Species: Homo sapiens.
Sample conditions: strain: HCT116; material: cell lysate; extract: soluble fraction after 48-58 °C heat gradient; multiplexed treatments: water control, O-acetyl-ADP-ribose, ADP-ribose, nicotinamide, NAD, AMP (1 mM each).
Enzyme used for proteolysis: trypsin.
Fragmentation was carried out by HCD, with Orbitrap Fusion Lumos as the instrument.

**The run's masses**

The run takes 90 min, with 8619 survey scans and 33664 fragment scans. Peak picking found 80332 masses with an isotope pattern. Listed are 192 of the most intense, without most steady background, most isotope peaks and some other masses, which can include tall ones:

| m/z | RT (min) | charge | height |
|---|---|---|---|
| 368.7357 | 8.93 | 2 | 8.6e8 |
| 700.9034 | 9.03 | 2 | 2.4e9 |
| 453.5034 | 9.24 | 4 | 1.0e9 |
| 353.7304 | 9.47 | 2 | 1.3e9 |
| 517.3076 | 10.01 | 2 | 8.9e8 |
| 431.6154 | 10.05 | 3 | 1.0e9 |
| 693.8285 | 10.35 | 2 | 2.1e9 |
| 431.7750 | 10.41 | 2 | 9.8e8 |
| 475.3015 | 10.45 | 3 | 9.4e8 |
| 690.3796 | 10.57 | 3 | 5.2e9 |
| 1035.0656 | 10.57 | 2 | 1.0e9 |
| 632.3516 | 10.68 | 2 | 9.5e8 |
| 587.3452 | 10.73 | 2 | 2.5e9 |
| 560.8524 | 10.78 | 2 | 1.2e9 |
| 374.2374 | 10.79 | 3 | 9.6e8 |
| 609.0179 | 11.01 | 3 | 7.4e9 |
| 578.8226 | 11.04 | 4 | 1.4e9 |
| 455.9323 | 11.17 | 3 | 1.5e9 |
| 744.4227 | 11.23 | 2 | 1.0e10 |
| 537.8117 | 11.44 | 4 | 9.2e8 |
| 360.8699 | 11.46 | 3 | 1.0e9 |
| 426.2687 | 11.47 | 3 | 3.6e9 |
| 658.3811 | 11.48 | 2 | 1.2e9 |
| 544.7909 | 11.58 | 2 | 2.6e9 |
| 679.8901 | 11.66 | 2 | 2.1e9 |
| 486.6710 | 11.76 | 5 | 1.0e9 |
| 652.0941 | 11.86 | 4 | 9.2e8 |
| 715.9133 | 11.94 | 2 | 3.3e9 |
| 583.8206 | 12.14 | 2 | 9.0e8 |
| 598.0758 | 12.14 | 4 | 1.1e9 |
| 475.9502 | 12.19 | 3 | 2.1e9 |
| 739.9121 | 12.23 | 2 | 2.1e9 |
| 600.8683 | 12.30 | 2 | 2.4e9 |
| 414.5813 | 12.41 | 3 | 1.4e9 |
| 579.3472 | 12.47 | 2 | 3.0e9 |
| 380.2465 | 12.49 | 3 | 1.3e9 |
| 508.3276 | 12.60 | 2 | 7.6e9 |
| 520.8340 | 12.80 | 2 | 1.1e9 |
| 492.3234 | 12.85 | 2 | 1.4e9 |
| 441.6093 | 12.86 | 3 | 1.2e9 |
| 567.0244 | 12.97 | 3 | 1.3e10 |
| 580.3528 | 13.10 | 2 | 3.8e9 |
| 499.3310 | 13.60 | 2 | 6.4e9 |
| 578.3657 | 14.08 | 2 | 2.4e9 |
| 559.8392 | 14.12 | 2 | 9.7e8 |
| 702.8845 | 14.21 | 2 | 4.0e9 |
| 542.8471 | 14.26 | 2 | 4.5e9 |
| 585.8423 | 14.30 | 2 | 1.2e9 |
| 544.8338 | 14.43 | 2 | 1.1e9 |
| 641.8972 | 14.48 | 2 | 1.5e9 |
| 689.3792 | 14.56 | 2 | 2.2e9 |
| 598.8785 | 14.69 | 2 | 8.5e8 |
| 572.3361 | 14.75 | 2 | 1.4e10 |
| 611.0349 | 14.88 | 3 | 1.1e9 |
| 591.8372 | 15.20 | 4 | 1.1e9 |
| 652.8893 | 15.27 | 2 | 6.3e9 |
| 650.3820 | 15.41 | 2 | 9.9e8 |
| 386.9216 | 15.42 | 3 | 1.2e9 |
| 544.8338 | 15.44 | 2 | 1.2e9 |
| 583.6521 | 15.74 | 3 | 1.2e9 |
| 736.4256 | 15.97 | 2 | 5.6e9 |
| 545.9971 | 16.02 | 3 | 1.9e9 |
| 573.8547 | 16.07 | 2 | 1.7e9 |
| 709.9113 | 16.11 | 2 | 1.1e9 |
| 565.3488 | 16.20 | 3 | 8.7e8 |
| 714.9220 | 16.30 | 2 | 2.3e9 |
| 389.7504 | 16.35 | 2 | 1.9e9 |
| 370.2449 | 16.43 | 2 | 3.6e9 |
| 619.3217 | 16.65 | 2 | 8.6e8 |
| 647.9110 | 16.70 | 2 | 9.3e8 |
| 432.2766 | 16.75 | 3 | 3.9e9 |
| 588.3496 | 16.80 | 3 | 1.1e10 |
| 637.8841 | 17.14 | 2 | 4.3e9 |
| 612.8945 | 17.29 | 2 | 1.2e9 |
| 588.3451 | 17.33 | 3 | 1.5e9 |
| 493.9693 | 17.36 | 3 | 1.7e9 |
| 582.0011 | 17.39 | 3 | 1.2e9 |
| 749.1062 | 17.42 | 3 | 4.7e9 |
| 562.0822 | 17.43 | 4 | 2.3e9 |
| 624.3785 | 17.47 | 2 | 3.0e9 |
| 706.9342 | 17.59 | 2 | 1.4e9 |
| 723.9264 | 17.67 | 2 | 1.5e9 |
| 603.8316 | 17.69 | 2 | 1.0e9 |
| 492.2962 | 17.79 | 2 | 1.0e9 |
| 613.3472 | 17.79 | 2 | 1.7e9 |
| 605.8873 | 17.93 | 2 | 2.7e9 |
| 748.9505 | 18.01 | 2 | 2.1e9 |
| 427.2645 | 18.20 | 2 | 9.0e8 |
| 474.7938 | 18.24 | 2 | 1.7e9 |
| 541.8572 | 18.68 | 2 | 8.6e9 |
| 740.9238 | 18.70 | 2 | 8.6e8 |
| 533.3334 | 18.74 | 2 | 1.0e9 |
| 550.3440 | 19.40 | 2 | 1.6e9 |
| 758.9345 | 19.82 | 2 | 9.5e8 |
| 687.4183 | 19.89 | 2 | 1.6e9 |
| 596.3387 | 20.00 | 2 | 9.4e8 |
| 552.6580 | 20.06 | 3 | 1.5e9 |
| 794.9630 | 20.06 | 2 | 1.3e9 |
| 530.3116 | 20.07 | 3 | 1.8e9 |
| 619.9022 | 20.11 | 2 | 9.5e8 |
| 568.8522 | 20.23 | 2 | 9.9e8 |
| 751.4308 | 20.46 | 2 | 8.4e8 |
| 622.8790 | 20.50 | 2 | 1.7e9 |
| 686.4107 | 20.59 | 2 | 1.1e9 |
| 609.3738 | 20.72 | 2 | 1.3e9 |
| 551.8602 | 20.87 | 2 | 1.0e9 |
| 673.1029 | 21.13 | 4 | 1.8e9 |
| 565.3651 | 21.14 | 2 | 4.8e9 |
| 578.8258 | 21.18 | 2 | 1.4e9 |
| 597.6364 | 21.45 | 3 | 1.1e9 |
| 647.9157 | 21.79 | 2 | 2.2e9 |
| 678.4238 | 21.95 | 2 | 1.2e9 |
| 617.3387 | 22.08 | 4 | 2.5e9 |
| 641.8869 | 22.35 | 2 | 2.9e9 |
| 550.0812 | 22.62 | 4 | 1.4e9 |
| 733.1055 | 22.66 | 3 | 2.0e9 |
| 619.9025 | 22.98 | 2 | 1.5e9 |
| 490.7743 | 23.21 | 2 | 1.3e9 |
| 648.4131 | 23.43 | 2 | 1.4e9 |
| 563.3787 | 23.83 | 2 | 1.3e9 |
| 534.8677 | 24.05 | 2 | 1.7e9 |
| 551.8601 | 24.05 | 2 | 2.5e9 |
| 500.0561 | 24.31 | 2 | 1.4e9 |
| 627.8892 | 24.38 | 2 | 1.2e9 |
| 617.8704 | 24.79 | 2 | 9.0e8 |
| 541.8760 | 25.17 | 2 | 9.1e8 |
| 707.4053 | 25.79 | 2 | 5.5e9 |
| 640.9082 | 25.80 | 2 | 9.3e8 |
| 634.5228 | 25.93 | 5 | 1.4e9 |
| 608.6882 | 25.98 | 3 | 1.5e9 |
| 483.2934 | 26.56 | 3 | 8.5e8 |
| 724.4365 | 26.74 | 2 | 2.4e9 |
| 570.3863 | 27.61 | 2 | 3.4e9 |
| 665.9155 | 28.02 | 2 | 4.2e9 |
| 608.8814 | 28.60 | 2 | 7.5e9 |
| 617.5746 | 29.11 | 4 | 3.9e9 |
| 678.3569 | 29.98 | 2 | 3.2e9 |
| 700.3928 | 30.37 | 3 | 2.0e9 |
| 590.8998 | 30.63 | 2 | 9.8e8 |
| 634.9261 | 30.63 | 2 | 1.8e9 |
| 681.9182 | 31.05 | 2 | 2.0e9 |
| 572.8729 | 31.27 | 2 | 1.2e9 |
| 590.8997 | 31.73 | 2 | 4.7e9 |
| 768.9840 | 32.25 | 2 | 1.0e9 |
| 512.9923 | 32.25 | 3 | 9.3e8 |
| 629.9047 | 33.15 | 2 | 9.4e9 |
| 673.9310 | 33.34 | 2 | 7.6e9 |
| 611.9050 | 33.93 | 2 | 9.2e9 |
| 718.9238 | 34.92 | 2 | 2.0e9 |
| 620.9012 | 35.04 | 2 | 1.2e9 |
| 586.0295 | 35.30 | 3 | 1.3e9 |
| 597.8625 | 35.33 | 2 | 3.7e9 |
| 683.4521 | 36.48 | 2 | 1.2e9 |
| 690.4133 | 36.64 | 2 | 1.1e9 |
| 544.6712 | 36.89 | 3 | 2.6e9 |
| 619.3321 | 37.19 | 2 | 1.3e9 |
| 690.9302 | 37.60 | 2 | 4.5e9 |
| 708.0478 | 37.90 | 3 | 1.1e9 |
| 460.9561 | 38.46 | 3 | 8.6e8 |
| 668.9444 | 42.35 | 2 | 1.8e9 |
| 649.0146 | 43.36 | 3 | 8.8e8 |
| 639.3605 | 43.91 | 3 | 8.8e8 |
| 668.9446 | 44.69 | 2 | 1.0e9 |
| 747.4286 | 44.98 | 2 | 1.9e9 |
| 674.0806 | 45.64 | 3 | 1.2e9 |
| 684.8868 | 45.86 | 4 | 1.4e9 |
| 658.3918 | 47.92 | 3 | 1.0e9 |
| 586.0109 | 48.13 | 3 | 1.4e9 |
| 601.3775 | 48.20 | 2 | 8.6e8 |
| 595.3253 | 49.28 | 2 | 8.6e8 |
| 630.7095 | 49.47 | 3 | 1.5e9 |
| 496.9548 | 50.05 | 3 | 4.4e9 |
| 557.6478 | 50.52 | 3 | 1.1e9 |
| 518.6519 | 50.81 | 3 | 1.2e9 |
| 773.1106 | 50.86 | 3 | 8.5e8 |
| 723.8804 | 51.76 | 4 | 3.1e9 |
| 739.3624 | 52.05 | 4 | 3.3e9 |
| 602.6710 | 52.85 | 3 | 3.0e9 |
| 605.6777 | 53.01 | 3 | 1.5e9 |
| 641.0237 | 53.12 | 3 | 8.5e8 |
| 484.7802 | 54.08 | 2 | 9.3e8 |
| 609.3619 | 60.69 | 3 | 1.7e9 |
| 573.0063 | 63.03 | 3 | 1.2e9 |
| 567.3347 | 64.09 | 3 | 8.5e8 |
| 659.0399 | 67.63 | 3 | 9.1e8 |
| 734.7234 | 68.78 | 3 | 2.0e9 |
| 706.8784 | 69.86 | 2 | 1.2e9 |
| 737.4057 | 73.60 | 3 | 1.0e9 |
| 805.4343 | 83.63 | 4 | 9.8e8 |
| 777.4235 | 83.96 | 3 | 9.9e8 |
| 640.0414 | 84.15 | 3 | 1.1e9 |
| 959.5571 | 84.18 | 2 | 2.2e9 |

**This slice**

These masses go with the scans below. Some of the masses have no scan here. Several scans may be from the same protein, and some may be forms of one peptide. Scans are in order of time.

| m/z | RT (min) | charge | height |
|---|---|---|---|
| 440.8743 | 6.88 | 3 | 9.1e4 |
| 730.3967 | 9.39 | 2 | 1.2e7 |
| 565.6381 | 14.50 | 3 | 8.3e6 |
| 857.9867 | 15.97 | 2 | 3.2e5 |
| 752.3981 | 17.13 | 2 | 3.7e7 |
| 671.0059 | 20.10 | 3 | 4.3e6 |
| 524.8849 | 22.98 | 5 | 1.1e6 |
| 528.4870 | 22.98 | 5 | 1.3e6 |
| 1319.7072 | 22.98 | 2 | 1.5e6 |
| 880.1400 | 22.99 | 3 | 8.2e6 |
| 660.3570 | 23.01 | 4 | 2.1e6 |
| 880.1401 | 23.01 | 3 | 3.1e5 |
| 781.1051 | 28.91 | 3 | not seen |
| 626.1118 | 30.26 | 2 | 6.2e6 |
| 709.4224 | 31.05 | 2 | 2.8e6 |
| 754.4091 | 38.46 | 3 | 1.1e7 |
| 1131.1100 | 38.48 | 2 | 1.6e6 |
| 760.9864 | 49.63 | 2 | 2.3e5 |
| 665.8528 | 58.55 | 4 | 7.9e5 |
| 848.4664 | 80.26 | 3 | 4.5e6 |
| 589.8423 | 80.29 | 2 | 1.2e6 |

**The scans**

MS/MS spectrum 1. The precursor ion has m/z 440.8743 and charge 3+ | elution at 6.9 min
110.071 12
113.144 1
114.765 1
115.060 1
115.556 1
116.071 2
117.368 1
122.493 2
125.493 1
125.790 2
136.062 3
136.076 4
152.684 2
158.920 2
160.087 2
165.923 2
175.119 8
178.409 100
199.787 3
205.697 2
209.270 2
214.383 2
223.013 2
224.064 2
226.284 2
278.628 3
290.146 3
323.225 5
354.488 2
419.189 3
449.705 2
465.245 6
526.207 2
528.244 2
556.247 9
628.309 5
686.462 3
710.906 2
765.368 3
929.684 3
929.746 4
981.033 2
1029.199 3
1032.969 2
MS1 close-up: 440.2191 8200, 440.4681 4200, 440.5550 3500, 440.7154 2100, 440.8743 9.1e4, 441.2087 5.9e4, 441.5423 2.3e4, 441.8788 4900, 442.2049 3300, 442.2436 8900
Marked peaks: 175.119 [y1 +R]; 290.146 [y2 +D]; 419.189 [y3 +E]; 556.247 [y4 +H]; 278.628 [y4^2+]; 465.245 [b1 +[TMTpro]-C[Carbamidomethyl]]; 628.309 [b2 +Y]; 765.368 [b3 +H]; 110.071 [H immonium]; 136.076 [Y immonium]
Match: [TMTpro]-C[Carbamidomethyl]YHHEDR (confidence 0.99)
From: Zinc finger MIZ domain-containing protein 1 (ZMIZ1, Q9ULJ6) (or a close relative)

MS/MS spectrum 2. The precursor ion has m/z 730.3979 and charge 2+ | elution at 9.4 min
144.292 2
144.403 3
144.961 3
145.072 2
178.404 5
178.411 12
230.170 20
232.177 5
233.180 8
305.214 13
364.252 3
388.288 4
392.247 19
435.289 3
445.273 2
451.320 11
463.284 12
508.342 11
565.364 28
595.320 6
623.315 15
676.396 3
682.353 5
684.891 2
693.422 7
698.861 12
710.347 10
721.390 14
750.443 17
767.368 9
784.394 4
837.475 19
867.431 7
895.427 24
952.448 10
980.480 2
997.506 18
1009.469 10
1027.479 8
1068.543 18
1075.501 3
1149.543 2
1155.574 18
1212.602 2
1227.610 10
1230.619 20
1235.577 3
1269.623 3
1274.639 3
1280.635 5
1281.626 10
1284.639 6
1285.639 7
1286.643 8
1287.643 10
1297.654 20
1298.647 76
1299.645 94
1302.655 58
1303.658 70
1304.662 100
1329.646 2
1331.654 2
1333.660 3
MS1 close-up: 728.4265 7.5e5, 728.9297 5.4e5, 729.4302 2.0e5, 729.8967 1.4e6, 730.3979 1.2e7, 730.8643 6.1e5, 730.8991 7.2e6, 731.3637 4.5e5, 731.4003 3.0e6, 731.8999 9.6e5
Marked peaks: 451.320 [y1 +K[TMTpro]]; 508.342 [y2 +G]; 565.364 [y3 +G]; 693.422 [y4 +Q]; 750.443 [y5 +G]; 837.475 [y6 +S]; 997.506 [y7 +C[Carbamidomethyl]]; 1068.543 [y8 +A]; 392.247 [b1 +[TMTpro]-S]; 463.284 [b2 +A]; 623.315 [b3 +C[Carbamidomethyl]]; 710.347 [b4 +S]; 767.368 [b5 +G]; 895.427 [b6 +Q]; 952.448 [b7 +G]; 1009.469 [b8 +G]; 676.396 [y4-17]; 980.480 [y7-17]; 445.273 [b2-18]; 364.252 [a1]; 435.289 [a2]; 595.320 [a3]; 682.353 [a4]; 867.431 [a6]; 721.390 [prec-18^2+]; 305.214 [tag ion]
Match: [TMTpro]-SAC[Carbamidomethyl]SGQGGK[TMTpro] (confidence 0.99)
From: DnaJ homolog subfamily A member 2 (DNAJA2, O60884)

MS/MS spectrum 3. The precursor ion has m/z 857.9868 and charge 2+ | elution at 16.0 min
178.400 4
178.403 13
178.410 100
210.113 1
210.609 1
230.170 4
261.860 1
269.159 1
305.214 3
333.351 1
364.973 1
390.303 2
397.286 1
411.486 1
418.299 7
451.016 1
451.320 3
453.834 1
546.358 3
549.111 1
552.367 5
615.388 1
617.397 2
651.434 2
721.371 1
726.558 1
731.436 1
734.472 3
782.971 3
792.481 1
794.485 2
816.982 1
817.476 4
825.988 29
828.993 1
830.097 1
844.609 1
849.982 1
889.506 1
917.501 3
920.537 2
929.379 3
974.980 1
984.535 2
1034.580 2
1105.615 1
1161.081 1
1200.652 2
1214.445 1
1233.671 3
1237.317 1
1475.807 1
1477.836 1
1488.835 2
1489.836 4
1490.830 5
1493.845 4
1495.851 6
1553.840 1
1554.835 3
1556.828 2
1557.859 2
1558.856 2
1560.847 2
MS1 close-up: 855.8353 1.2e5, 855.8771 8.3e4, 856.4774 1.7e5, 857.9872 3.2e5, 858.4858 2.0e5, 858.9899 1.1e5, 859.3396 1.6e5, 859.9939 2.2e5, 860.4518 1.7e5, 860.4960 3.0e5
Marked peaks: 451.320 [y1 +K[TMTpro]]; 552.367 [y2 +T]; 651.434 [y3 +V]; 984.535 [y6 +GEM[Oxidation]]; 418.299 [b1 +[TMTpro]-I]; 546.358 [b2 +Q]; 617.397 [b3 +A]; 731.436 [b4 +N]; 917.501 [b6 +GE]; 734.472 [y4-64]; 920.537 [y6-64]; 1034.580 [y7-64]; 1105.615 [y8-64]; 1233.671 [y9-64]; 1200.652 [b9-64]; 390.303 [a1]; 889.506 [a6]; 825.988 [prec-64^2+]; 305.214 [tag ion]
Match: [TMTpro]-IQANGEM[Oxidation]VTK[TMTpro] (confidence 0.90)
From: Exportin-1 (XPO1, O14980)

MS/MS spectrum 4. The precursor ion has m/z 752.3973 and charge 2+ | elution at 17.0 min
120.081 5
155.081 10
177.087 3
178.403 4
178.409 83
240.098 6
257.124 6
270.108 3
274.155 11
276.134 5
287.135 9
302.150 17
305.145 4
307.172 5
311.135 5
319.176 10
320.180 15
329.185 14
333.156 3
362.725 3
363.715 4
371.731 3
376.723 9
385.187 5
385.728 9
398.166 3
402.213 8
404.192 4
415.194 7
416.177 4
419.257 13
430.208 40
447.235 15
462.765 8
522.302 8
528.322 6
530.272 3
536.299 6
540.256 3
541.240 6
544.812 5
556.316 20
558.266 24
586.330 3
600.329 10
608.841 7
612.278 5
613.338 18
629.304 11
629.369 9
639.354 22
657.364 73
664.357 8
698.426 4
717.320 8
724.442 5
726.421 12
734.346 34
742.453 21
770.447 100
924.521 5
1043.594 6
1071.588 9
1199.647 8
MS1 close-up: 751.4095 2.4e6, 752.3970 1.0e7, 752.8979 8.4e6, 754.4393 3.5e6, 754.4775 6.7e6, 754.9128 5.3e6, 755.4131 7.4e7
Marked peaks: 177.087 [y2 +AS]; 305.145 [y3 +Q]; 734.346 [y7]; 419.257 [b1 +[TMTpro]-N]; 556.316 [b2 +H]; 657.364 [b3 +T]; 770.447 [b4 +I]; 924.521 [b6 +PG]; 462.765 [b6^2+]; 1071.588 [b7 +F]; 536.299 [b7^2+]; 1199.647 [b8 +Q]; 600.329 [b8^2+]; 664.357 [b9^2+ +Q]; 287.135 [y3-18]; 415.194 [y4-18]; 416.177 [y4-17]; 717.320 [y7-17]; 639.354 [b3-18]; 528.322 [a2]; 629.369 [a3]; 742.453 [a4]; 1043.594 [a7]; 155.081 [PG internal]; 257.124 [QQ internal]; 276.134 [FQ internal]; 302.150 [PGF internal]; 333.156 [GFQ internal]; 404.192 [FQQ internal]; 430.208 [PGFQ internal]; 558.266 [PGFQQ internal]; 629.304 [PGFQQA internal]; 120.081 [F immonium]
Match: [TMTpro]-NHTIPGFQQAS (confidence 0.99)
From: Steroid receptor RNA activator 1 (SRA1, Q9HD15)

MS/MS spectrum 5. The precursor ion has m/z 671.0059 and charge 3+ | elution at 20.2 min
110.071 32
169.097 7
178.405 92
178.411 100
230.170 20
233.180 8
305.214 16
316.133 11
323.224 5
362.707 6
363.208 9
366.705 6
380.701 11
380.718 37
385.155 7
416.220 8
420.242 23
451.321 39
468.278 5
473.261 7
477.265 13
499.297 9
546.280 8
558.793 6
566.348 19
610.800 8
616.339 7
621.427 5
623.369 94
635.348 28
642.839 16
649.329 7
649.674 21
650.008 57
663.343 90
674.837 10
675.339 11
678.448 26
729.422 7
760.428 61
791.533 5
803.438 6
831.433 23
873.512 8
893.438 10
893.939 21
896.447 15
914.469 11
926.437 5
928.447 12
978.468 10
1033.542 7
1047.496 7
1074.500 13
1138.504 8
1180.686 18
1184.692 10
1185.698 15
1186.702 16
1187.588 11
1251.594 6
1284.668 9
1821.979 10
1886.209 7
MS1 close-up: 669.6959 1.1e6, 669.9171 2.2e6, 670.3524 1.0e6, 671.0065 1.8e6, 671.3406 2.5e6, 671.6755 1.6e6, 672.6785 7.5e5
Marked peaks: 451.321 [y1 +K[TMTpro]]; 566.348 [y2 +D]; 623.369 [y3 +G]; 760.428 [y4 +H]; 380.718 [y4^2+]; 873.512 [y5 +I]; 1033.542 [y6 +C[Carbamidomethyl]]; 674.837 [y9^2+ +PAM[Oxidation]]; 420.242 [b1 +[TMTpro]-D]; 477.265 [b2 +G]; 663.343 [b3 +W]; 831.433 [b5 +PA]; 978.468 [b6 +M[Oxidation]]; 1138.504 [b7 +C[Carbamidomethyl]]; 1251.594 [b8 +I]; 1284.668 [y9-64]; 642.839 [y9-64^2+]; 914.469 [b6-64]; 1074.500 [b7-64]; 1187.588 [b8-64]; 635.348 [a3]; 803.438 [a5]; 649.674 [prec-64^3+]; 169.097 [PA internal]; 316.133 [PAM[Oxidation] internal]; 110.071 [H immonium]; 305.214 [tag ion]; 675.339 [y9^2+ isotope]
Match: [TMTpro]-DGWPAM[Oxidation]C[Carbamidomethyl]IHGDK[TMTpro] (confidence 0.99)
From: Probable ATP-dependent RNA helicase DDX17 (DDX17, Q92841)

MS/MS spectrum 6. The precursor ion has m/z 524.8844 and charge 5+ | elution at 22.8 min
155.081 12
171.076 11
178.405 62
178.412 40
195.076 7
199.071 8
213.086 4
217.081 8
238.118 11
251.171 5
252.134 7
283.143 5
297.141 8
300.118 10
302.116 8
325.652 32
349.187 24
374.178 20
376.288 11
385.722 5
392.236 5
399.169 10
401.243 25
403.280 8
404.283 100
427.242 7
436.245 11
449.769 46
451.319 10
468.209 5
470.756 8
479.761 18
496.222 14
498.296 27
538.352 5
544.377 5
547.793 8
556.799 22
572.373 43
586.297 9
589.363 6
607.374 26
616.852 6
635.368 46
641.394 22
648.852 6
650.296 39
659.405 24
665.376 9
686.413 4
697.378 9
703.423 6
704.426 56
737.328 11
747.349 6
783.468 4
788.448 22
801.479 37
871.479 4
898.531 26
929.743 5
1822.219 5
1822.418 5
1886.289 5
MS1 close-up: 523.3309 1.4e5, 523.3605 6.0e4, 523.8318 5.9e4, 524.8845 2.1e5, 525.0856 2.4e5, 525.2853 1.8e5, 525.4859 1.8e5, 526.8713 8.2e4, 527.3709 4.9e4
Marked peaks: 451.319 [y1 +K[TMTpro]]; 538.352 [y2 +S]; 607.374 [y3 +S[Dehydrated]]; 704.426 [y4 +P]; 801.479 [y5 +P]; 401.243 [y5^2+]; 898.531 [y6 +P]; 449.769 [y6^2+]; 498.296 [y7^2+ +P]; 648.852 [y10^2+ +PM[Oxidation]G]; 697.378 [y11^2+ +P]; 404.283 [b1 +[TMTpro]-V]; 572.373 [b3 +PA]; 659.405 [b4 +S]; 788.448 [b5 +E]; 589.363 [y3-18]; 686.413 [y4-18]; 783.468 [y5-18]; 392.236 [y5-18^2+]; 616.852 [y10-64^2+]; 665.376 [y11-64^2+]; 641.394 [b4-18]; 871.479 [b6-18]; 376.288 [a1]; 544.377 [a3]; 155.081 [PG internal]; 199.071 [SE-18 internal]; 217.081 [SE internal]; 252.134 [PGP internal]; 302.116 [PM[Oxidation]G internal]; 349.187 [PGPP internal]; 399.169 [PPM[Oxidation]G internal]; 496.222 [PPPM[Oxidation]G internal]
Match: [TMTpro]-VPASETSPGPPPM[Oxidation]GPPPPS[Dehydrated]SK[TMTpro] (confidence 0.80)
From: Steroid receptor RNA activator 1 (SRA1, Q9HD15), if the peptide is right

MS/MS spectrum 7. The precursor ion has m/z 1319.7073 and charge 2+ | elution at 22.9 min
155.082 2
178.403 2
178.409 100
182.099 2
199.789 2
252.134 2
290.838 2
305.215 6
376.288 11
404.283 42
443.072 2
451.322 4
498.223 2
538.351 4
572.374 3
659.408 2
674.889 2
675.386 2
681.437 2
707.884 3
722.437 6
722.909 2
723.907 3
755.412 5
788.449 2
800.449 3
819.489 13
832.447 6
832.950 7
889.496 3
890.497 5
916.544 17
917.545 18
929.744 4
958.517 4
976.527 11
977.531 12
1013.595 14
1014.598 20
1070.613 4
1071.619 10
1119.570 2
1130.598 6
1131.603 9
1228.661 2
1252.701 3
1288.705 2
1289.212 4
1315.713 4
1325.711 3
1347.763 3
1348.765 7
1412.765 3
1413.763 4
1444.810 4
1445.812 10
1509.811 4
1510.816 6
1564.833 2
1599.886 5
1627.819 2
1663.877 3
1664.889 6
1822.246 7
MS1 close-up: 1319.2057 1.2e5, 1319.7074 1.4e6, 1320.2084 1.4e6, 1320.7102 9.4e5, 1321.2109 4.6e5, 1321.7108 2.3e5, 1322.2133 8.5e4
Marked peaks: 451.322 [y1 +K[TMTpro]]; 538.351 [y2 +S]; 722.437 [y4 +PS]; 819.489 [y5 +P]; 916.544 [y6 +P]; 1013.595 [y7 +P]; 1070.613 [y8 +G]; 404.283 [b1 +[TMTpro]-V]; 572.374 [b3 +PA]; 659.408 [b4 +S]; 788.449 [b5 +E]; 889.496 [b6 +T]; 976.527 [b7 +S]; 1130.598 [b9 +PG]; 1347.763 [y11-64]; 1444.810 [y12-64]; 958.517 [b7-18]; 376.288 [a1]; 252.134 [PGP internal]; 305.215 [tag ion]; 917.545 [y6 isotope]; 977.531 [b7 isotope]
Match: [TMTpro]-VPASETSPGPPPM[Oxidation]GPPPPSSK[TMTpro] (confidence 0.99)
From: Steroid receptor RNA activator 1 (SRA1, Q9HD15)

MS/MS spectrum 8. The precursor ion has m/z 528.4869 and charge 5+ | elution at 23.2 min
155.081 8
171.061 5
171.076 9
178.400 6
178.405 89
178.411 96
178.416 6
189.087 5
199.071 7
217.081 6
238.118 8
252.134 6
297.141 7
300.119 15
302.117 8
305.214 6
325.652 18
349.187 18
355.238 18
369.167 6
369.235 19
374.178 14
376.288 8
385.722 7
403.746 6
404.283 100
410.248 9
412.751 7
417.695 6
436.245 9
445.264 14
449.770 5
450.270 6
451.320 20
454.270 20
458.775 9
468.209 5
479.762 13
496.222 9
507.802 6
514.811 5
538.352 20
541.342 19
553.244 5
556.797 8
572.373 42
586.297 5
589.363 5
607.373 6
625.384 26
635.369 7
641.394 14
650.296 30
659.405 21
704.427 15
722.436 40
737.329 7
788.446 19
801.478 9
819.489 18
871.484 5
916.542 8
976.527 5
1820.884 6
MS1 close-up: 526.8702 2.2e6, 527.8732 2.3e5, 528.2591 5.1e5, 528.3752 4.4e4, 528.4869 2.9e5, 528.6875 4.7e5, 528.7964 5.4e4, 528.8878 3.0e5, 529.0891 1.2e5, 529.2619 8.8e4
The same neutral mass as scan 7, at another charge and at about the same time. The peaks in common include scan 7's b4, b5, b7, y1, y2, y4, y5 and y6.
Marked peaks: 451.320 [y1 +K[TMTpro]]; 538.352 [y2 +S]; 625.384 [y3 +S]; 722.436 [y4 +P]; 819.489 [y5 +P]; 410.248 [y5^2+]; 916.542 [y6 +P]; 458.775 [y6^2+]; 404.283 [b1 +[TMTpro]-V]; 572.373 [b3 +PA]; 659.405 [b4 +S]; 788.446 [b5 +E]; 976.527 [b7 +TS]; 607.373 [y3-18]; 704.427 [y4-18]; 801.478 [y5-18]; 449.770 [y6-18^2+]; 641.394 [b4-18]; 871.484 [b6-18]; 376.288 [a1]; 155.081 [PG internal]; 171.076 [TS-18 internal]; 189.087 [TS internal]; 199.071 [SE-18 internal]; 217.081 [SE internal]; 252.134 [PGP internal]; 302.117 [PM[Oxidation]G internal]; 349.187 [PGPP internal]; 496.222 [PPPM[Oxidation]G internal]; 305.214 [tag ion]; 450.270 [y6-18^2+ isotope]
Match: [TMTpro]-VPASETSPGPPPM[Oxidation]GPPPPSSK[TMTpro] (confidence 0.99)
From: Steroid receptor RNA activator 1 (SRA1, Q9HD15)

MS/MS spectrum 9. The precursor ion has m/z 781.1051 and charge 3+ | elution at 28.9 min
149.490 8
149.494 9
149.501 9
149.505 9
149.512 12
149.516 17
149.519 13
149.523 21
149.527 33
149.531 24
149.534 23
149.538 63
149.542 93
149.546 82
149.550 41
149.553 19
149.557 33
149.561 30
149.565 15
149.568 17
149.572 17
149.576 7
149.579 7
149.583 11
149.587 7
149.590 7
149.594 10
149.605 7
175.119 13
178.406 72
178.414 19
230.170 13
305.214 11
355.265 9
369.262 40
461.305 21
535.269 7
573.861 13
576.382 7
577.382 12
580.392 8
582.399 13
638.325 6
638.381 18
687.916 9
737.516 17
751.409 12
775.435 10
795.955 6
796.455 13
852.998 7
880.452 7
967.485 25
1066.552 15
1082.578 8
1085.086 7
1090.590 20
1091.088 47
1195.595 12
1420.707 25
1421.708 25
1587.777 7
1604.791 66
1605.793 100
Marked peaks: 175.119 [y1 +R]; 638.325 [y5]; 751.409 [y6 +L]; 880.452 [y7 +E]; 967.485 [y8 +S]; 1066.552 [y9 +V]; 1195.595 [y10 +E]; 1420.707 [y12 +PQ]; 1604.791 [y14 +PS]; 737.516 [b1 +[TMTpro]-K[TMTpro]]; 369.262 [b1^2+]; 461.305 [b3^2+ +PS]; 573.861 [b5^2+ +PQ]; 638.381 [b6^2+ +E]; 687.916 [b7^2+ +V]; 795.955 [b9^2+ +SE]; 1587.777 [y14-17]; 775.435 [prec-17^3+]; 305.214 [tag ion]; 1421.708 [y12 isotope]; 1605.793 [y14 isotope]
Match: [TMTpro]-K[TMTpro]PSPQEVSELQATYR (confidence 0.99)
From: Activating signal cointegrator 1 (TRIP4, Q15650)

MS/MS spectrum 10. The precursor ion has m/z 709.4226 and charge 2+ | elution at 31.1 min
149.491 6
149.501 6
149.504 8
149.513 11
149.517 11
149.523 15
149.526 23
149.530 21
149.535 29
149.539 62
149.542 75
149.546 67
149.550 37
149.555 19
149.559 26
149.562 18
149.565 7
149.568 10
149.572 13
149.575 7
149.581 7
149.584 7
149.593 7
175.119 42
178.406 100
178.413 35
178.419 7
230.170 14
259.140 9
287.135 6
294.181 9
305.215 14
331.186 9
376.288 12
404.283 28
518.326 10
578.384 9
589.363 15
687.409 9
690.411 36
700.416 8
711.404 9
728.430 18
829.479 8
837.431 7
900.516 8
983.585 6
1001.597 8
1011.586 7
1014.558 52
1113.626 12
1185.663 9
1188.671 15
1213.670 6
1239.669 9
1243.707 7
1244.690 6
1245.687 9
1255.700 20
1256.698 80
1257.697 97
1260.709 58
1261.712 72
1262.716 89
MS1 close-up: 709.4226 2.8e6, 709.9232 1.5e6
Marked peaks: 175.119 [y1 +R]; 728.430 [y6]; 829.479 [y7 +T]; 900.516 [y8 +A]; 1014.558 [y9 +N]; 404.283 [b1 +[TMTpro]-V]; 518.326 [b2 +N]; 589.363 [b3 +A]; 690.411 [b4 +T]; 1001.597 [b7 +PLT]; 287.135 [y2-17]; 711.404 [y6-17]; 983.585 [b7-18]; 376.288 [a1]; 700.416 [prec-18^2+]; 305.215 [tag ion]
Match: [TMTpro]-VNATPLTIER (confidence 0.99)
From: Zinc finger MIZ domain-containing protein 1 (ZMIZ1, Q9ULJ6) (or a close relative)

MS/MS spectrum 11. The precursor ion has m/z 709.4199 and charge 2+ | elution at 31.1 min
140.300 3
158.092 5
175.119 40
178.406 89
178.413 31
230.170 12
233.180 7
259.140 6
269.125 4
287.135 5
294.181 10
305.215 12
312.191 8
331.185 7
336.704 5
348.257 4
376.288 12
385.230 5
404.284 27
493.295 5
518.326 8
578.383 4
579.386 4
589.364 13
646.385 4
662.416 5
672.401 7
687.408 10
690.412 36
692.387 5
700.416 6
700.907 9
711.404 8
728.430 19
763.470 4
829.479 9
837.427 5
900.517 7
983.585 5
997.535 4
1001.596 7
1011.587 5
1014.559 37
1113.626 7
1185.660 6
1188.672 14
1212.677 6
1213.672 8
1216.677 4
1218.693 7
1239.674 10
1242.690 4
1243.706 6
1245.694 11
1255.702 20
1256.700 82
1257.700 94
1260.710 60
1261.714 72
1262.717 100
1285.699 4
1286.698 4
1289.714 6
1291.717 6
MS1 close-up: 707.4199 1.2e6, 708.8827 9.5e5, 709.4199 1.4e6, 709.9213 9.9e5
The same precursor as scan 10 and at about the same time. Recurring here: that scan's b3, b4, b7, y1, y6, y7, y8 and y9.
Marked peaks: 175.119 [y1 +R]; 728.430 [y6]; 829.479 [y7 +T]; 900.517 [y8 +A]; 1014.559 [y9 +N]; 404.284 [b1 +[TMTpro]-V]; 518.326 [b2 +N]; 589.364 [b3 +A]; 690.412 [b4 +T]; 1001.596 [b7 +PLT]; 158.092 [y1-17]; 287.135 [y2-17]; 711.404 [y6-17]; 997.535 [y9-17]; 672.401 [b4-18]; 983.585 [b7-18]; 376.288 [a1]; 662.416 [a4]; 700.416 [prec-18^2+]; 700.907 [prec-17^2+]; 294.181 [TPL-18 internal]; 312.191 [TPL internal]; 305.215 [tag ion]
Match: [TMTpro]-VNATPLTIER (confidence 0.99)
From: Zinc finger MIZ domain-containing protein 1 (ZMIZ1, Q9ULJ6) (or a close relative)

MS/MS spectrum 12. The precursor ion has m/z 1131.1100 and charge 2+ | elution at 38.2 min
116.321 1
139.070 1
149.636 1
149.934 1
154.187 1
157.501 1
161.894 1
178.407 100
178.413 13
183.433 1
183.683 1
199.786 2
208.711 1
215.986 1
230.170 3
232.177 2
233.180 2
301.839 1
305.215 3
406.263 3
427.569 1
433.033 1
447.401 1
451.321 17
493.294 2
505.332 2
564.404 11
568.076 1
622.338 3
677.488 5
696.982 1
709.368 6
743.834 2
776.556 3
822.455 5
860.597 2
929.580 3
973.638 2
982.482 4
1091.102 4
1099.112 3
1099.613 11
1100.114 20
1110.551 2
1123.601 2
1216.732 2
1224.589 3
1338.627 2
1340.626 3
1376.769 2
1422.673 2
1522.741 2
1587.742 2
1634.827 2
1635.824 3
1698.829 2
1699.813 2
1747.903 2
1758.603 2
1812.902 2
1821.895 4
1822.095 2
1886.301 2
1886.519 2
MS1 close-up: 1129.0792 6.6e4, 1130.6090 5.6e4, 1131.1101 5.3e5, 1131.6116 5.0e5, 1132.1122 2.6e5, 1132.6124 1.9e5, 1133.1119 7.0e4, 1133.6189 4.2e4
Marked peaks: 451.321 [y1 +K[TMTpro]]; 564.404 [y2 +L]; 677.488 [y3 +I]; 776.556 [y4 +V]; 406.263 [b1 +[TMTpro]-T]; 493.294 [b2 +S]; 622.338 [b3 +E]; 709.368 [b4 +S]; 822.455 [b5 +L]; 982.482 [b6 +C[Carbamidomethyl]]; 1110.551 [b7 +Q]; 1224.589 [b8 +N]; 1338.627 [b9 +N]; 973.638 [y6-64]; 1099.112 [prec-64^2+]; 305.215 [tag ion]
Match: [TMTpro]-TSESLC[Carbamidomethyl]QNNM[Oxidation]VILK[TMTpro] (confidence 0.99)
From: Exportin-1 (XPO1, O14980)

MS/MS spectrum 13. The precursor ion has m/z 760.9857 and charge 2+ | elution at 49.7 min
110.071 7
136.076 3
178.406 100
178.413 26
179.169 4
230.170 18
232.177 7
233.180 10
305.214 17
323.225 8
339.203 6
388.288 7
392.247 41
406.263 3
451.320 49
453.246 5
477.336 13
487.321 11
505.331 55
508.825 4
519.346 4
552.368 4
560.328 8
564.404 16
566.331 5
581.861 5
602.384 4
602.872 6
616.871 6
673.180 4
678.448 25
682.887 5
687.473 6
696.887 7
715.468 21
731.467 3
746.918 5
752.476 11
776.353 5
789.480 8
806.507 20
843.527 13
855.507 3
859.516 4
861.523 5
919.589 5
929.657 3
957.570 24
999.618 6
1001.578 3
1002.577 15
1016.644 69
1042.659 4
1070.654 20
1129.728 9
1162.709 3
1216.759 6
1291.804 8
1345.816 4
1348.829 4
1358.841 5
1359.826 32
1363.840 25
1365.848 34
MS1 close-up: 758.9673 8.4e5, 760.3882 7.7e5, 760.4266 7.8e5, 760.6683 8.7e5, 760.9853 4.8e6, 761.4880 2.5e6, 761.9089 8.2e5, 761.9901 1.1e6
Marked peaks: 451.320 [y1 +K[TMTpro]]; 564.404 [y2 +I]; 678.448 [y3 +N]; 806.507 [y4 +Q]; 919.589 [y5 +I]; 1016.644 [y6 +P]; 508.825 [y6^2+]; 1129.728 [y7 +L]; 392.247 [b1 +[TMTpro]-S]; 505.331 [b2 +L]; 602.384 [b3 +P]; 715.468 [b4 +I]; 843.527 [b5 +Q]; 957.570 [b6 +N]; 1070.654 [b7 +I]; 789.480 [y4-17]; 999.618 [y6-17]; 487.321 [b2-18]; 477.336 [a2]; 687.473 [a4]; 1042.659 [a7]; 752.476 [prec-17^2+]; 339.203 [PIQ internal]; 453.246 [PIQN internal]; 566.331 [PIQNI internal]; 305.214 [tag ion]
Match: [TMTpro]-SLPIQNIK[TMTpro] (confidence 0.99)
From: Zinc finger MIZ domain-containing protein 1 (ZMIZ1, Q9ULJ6)

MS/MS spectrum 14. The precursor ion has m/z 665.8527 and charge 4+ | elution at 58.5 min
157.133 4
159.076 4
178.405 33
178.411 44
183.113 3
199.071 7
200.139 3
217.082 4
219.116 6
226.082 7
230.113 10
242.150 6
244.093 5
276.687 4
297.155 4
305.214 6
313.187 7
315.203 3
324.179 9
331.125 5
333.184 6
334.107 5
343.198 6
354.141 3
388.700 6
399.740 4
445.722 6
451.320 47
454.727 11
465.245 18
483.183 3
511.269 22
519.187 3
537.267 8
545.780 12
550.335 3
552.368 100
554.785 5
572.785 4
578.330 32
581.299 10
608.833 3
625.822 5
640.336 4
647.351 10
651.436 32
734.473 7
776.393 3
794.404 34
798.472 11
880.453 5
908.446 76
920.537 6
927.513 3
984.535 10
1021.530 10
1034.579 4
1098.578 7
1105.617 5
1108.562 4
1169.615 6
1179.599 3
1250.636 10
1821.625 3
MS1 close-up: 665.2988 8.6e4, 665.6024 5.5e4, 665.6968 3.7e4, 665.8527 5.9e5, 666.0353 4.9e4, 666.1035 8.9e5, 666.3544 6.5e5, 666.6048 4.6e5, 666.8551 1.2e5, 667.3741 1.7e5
Relative to scan 3, this peptide measures about 945.42 Da heavier. Shared peaks include scan 3's y1, y2, y3 and y6.
Marked peaks: 451.320 [y1 +K[TMTpro]]; 552.368 [y2 +T]; 276.687 [y2^2+]; 651.436 [y3 +V]; 798.472 [y4 +M[Oxidation]]; 399.740 [y4^2+]; 927.513 [y5 +E]; 984.535 [y6 +G]; 1098.578 [y7 +N]; 1169.615 [y8 +A]; 465.245 [b1 +[TMTpro]-C[Carbamidomethyl]]; 578.330 [b2 +L]; 794.404 [b4 +SE]; 908.446 [b5 +N]; 1021.530 [b6 +I]; 1108.562 [b7 +S]; 1179.599 [b8 +A]; 1250.636 [b9 +A]; 734.473 [y4-64]; 920.537 [y6-64]; 1034.579 [y7-64]; 1105.617 [y8-64]; 640.336 [y9-18^2+]; 647.351 [b3-18]; 776.393 [b4-18]; 550.335 [a2]; 880.453 [a5]; 159.076 [SA internal]; 199.071 [SE-18 internal]; 217.082 [SE internal]; 226.082 [EN-18 internal]; 230.113 [SAA internal]; 242.150 [IQ internal]; 244.093 [EN internal]; 313.187 [AIQ internal]; 331.125 [SEN internal]; 334.107 [GEM[Oxidation] internal]; 343.198 [ISAA internal]; 305.214 [tag ion]
Match: [TMTpro]-C[Carbamidomethyl]LSENISAAIQANGEM[Oxidation]VTK[TMTpro] (confidence 0.99)
From: Exportin-1 (XPO1, O14980)

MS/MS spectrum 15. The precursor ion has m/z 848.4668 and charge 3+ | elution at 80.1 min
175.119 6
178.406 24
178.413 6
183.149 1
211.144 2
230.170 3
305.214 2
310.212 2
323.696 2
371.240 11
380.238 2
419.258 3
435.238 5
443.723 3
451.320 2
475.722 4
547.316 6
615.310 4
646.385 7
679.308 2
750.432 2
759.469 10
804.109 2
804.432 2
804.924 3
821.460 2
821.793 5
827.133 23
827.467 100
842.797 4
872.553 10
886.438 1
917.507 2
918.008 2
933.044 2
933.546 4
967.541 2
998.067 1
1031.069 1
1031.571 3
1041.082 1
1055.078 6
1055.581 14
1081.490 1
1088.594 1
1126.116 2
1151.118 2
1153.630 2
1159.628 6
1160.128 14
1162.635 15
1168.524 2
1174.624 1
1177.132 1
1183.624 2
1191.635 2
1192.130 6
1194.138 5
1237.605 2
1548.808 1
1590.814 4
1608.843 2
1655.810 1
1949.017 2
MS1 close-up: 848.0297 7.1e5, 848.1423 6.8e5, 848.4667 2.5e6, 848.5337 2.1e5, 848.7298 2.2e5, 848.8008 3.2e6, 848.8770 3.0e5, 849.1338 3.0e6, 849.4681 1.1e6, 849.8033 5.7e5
Marked peaks: 175.119 [y1 +R]; 435.238 [y3 +LM[Oxidation]]; 679.308 [y5 +ED]; 475.722 [y7^2+ +RD]; 419.258 [b1 +[TMTpro]-N]; 547.316 [b2 +Q]; 646.385 [b3 +V]; 759.469 [b4 +I]; 872.553 [b5 +I]; 933.044 [b14^2+]; 1055.078 [b16^2+ +ED]; 371.240 [y3-64]; 615.310 [y5-64]; 886.438 [y7-64]; 443.723 [y7-64^2+]; 827.133 [prec-64^3+]; 842.797 [prec-17^3+]; 305.214 [tag ion]; 933.546 [b14^2+ isotope]
Match: [TMTpro]-NQVIIPLVLSPDRDEDLM[Oxidation]R (confidence 0.99)
From: Mediator of RNA polymerase II transcription subunit 8 (MED8, Q96G25)

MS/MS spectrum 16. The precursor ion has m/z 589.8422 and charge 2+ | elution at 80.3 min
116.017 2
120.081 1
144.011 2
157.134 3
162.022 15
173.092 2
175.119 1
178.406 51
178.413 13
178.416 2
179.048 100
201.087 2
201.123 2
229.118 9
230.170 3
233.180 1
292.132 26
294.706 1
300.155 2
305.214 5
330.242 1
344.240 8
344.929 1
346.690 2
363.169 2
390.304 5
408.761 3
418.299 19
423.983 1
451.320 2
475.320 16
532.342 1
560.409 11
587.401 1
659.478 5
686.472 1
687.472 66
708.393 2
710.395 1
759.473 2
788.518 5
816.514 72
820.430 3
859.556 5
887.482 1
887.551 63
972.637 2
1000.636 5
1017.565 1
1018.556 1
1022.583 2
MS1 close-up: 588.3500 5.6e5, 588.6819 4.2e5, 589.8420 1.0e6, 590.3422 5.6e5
Marked peaks: 179.048 [y1 +C[Carbamidomethyl]]; 292.132 [y2 +L]; 363.169 [y3 +A]; 418.299 [b1 +[TMTpro]-I]; 475.320 [b2 +G]; 687.472 [b4 +LV]; 816.514 [b5 +E]; 887.551 [b6 +A]; 1000.636 [b7 +L]; 390.304 [a1]; 560.409 [a3]; 659.478 [a4]; 788.518 [a5]; 859.556 [a6]; 972.637 [a7]; 173.092 [EA-28 internal]; 201.087 [EA internal]; 201.123 [VE-28 internal]; 229.118 [VE internal]; 300.155 [VEA internal]; 305.214 [tag ion]
Match: [TMTpro]-IGLVEALC[Carbamidomethyl] (confidence 0.99)
From: DnaJ homolog subfamily A member 2 (DNAJA2, O60884)

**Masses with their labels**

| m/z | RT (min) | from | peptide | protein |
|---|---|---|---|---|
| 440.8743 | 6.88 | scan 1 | [TMTpro]-C[Carbamidomethyl]YHHEDR | ZMIZ1 (or a close relative) |
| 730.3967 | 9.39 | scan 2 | [TMTpro]-SAC[Carbamidomethyl]SGQGGK[TMTpro] | DNAJA2 |
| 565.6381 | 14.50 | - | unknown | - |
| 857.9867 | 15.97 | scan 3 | [TMTpro]-IQANGEM[Oxidation]VTK[TMTpro] | XPO1 |
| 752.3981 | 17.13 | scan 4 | [TMTpro]-NHTIPGFQQAS | SRA1 |
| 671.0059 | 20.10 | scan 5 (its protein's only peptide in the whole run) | [TMTpro]-DGWPAM[Oxidation]C[Carbamidomethyl]IHGDK[TMTpro] | DDX17 (rests on one peptide) |
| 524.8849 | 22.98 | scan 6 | [TMTpro]-VPASETSPGPPPM[Oxidation]GPPPPS[Dehydrated]SK[TMTpro] (uncertain) | SRA1, if the peptide is right |
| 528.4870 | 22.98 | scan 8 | [TMTpro]-VPASETSPGPPPM[Oxidation]GPPPPSSK[TMTpro] | SRA1 |
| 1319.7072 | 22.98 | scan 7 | [TMTpro]-VPASETSPGPPPM[Oxidation]GPPPPSSK[TMTpro] | SRA1 |
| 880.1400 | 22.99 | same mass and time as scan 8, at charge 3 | [TMTpro]-VPASETSPGPPPM[Oxidation]GPPPPSSK[TMTpro] | SRA1 |
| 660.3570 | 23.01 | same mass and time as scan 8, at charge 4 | [TMTpro]-VPASETSPGPPPM[Oxidation]GPPPPSSK[TMTpro] | SRA1 |
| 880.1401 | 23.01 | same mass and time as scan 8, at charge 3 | [TMTpro]-VPASETSPGPPPM[Oxidation]GPPPPSSK[TMTpro] | SRA1 |
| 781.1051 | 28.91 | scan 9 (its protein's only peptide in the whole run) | [TMTpro]-K[TMTpro]PSPQEVSELQATYR | TRIP4 (rests on one peptide) |
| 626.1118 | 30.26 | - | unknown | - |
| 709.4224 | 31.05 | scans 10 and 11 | [TMTpro]-VNATPLTIER | ZMIZ1 (or a close relative) |
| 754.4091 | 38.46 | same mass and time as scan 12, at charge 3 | [TMTpro]-TSESLC[Carbamidomethyl]QNNM[Oxidation]VILK[TMTpro] | XPO1 |
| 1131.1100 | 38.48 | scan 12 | [TMTpro]-TSESLC[Carbamidomethyl]QNNM[Oxidation]VILK[TMTpro] | XPO1 |
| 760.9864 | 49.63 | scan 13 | [TMTpro]-SLPIQNIK[TMTpro] | ZMIZ1 |
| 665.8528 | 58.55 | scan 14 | [TMTpro]-C[Carbamidomethyl]LSENISAAIQANGEM[Oxidation]VTK[TMTpro] | XPO1 |
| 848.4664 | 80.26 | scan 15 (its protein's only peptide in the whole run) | [TMTpro]-NQVIIPLVLSPDRDEDLM[Oxidation]R | MED8 (rests on one peptide) |
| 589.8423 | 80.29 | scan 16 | [TMTpro]-IGLVEALC[Carbamidomethyl] | DNAJA2 |

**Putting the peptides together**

- Scans 1, 10, 11 and 13: 3 peptides of Zinc finger MIZ domain-containing protein 1 (ZMIZ1, Q9ULJ6). These scans cover residues 397-404, 612-618 and 632-641 of its 1067 residues. 2 of the peptides could also come from a close relative.
- Scans 2 and 16: 2 peptides of DnaJ homolog subfamily A member 2 (DNAJA2, O60884). These scans cover residues 144-152 and 273-280 of its 412 residues.
- Scans 3, 12 and 14: 3 peptides of Exportin-1 (XPO1, O14980). These scans cover residues 159-172 and 723-741 of its 1071 residues.
- Scans 4, 7 and 8: 2 peptides of Steroid receptor RNA activator 1 (SRA1, Q9HD15). These scans cover residues 51-71 and 214-224 of its 224 residues. Scan 6 may belong here too.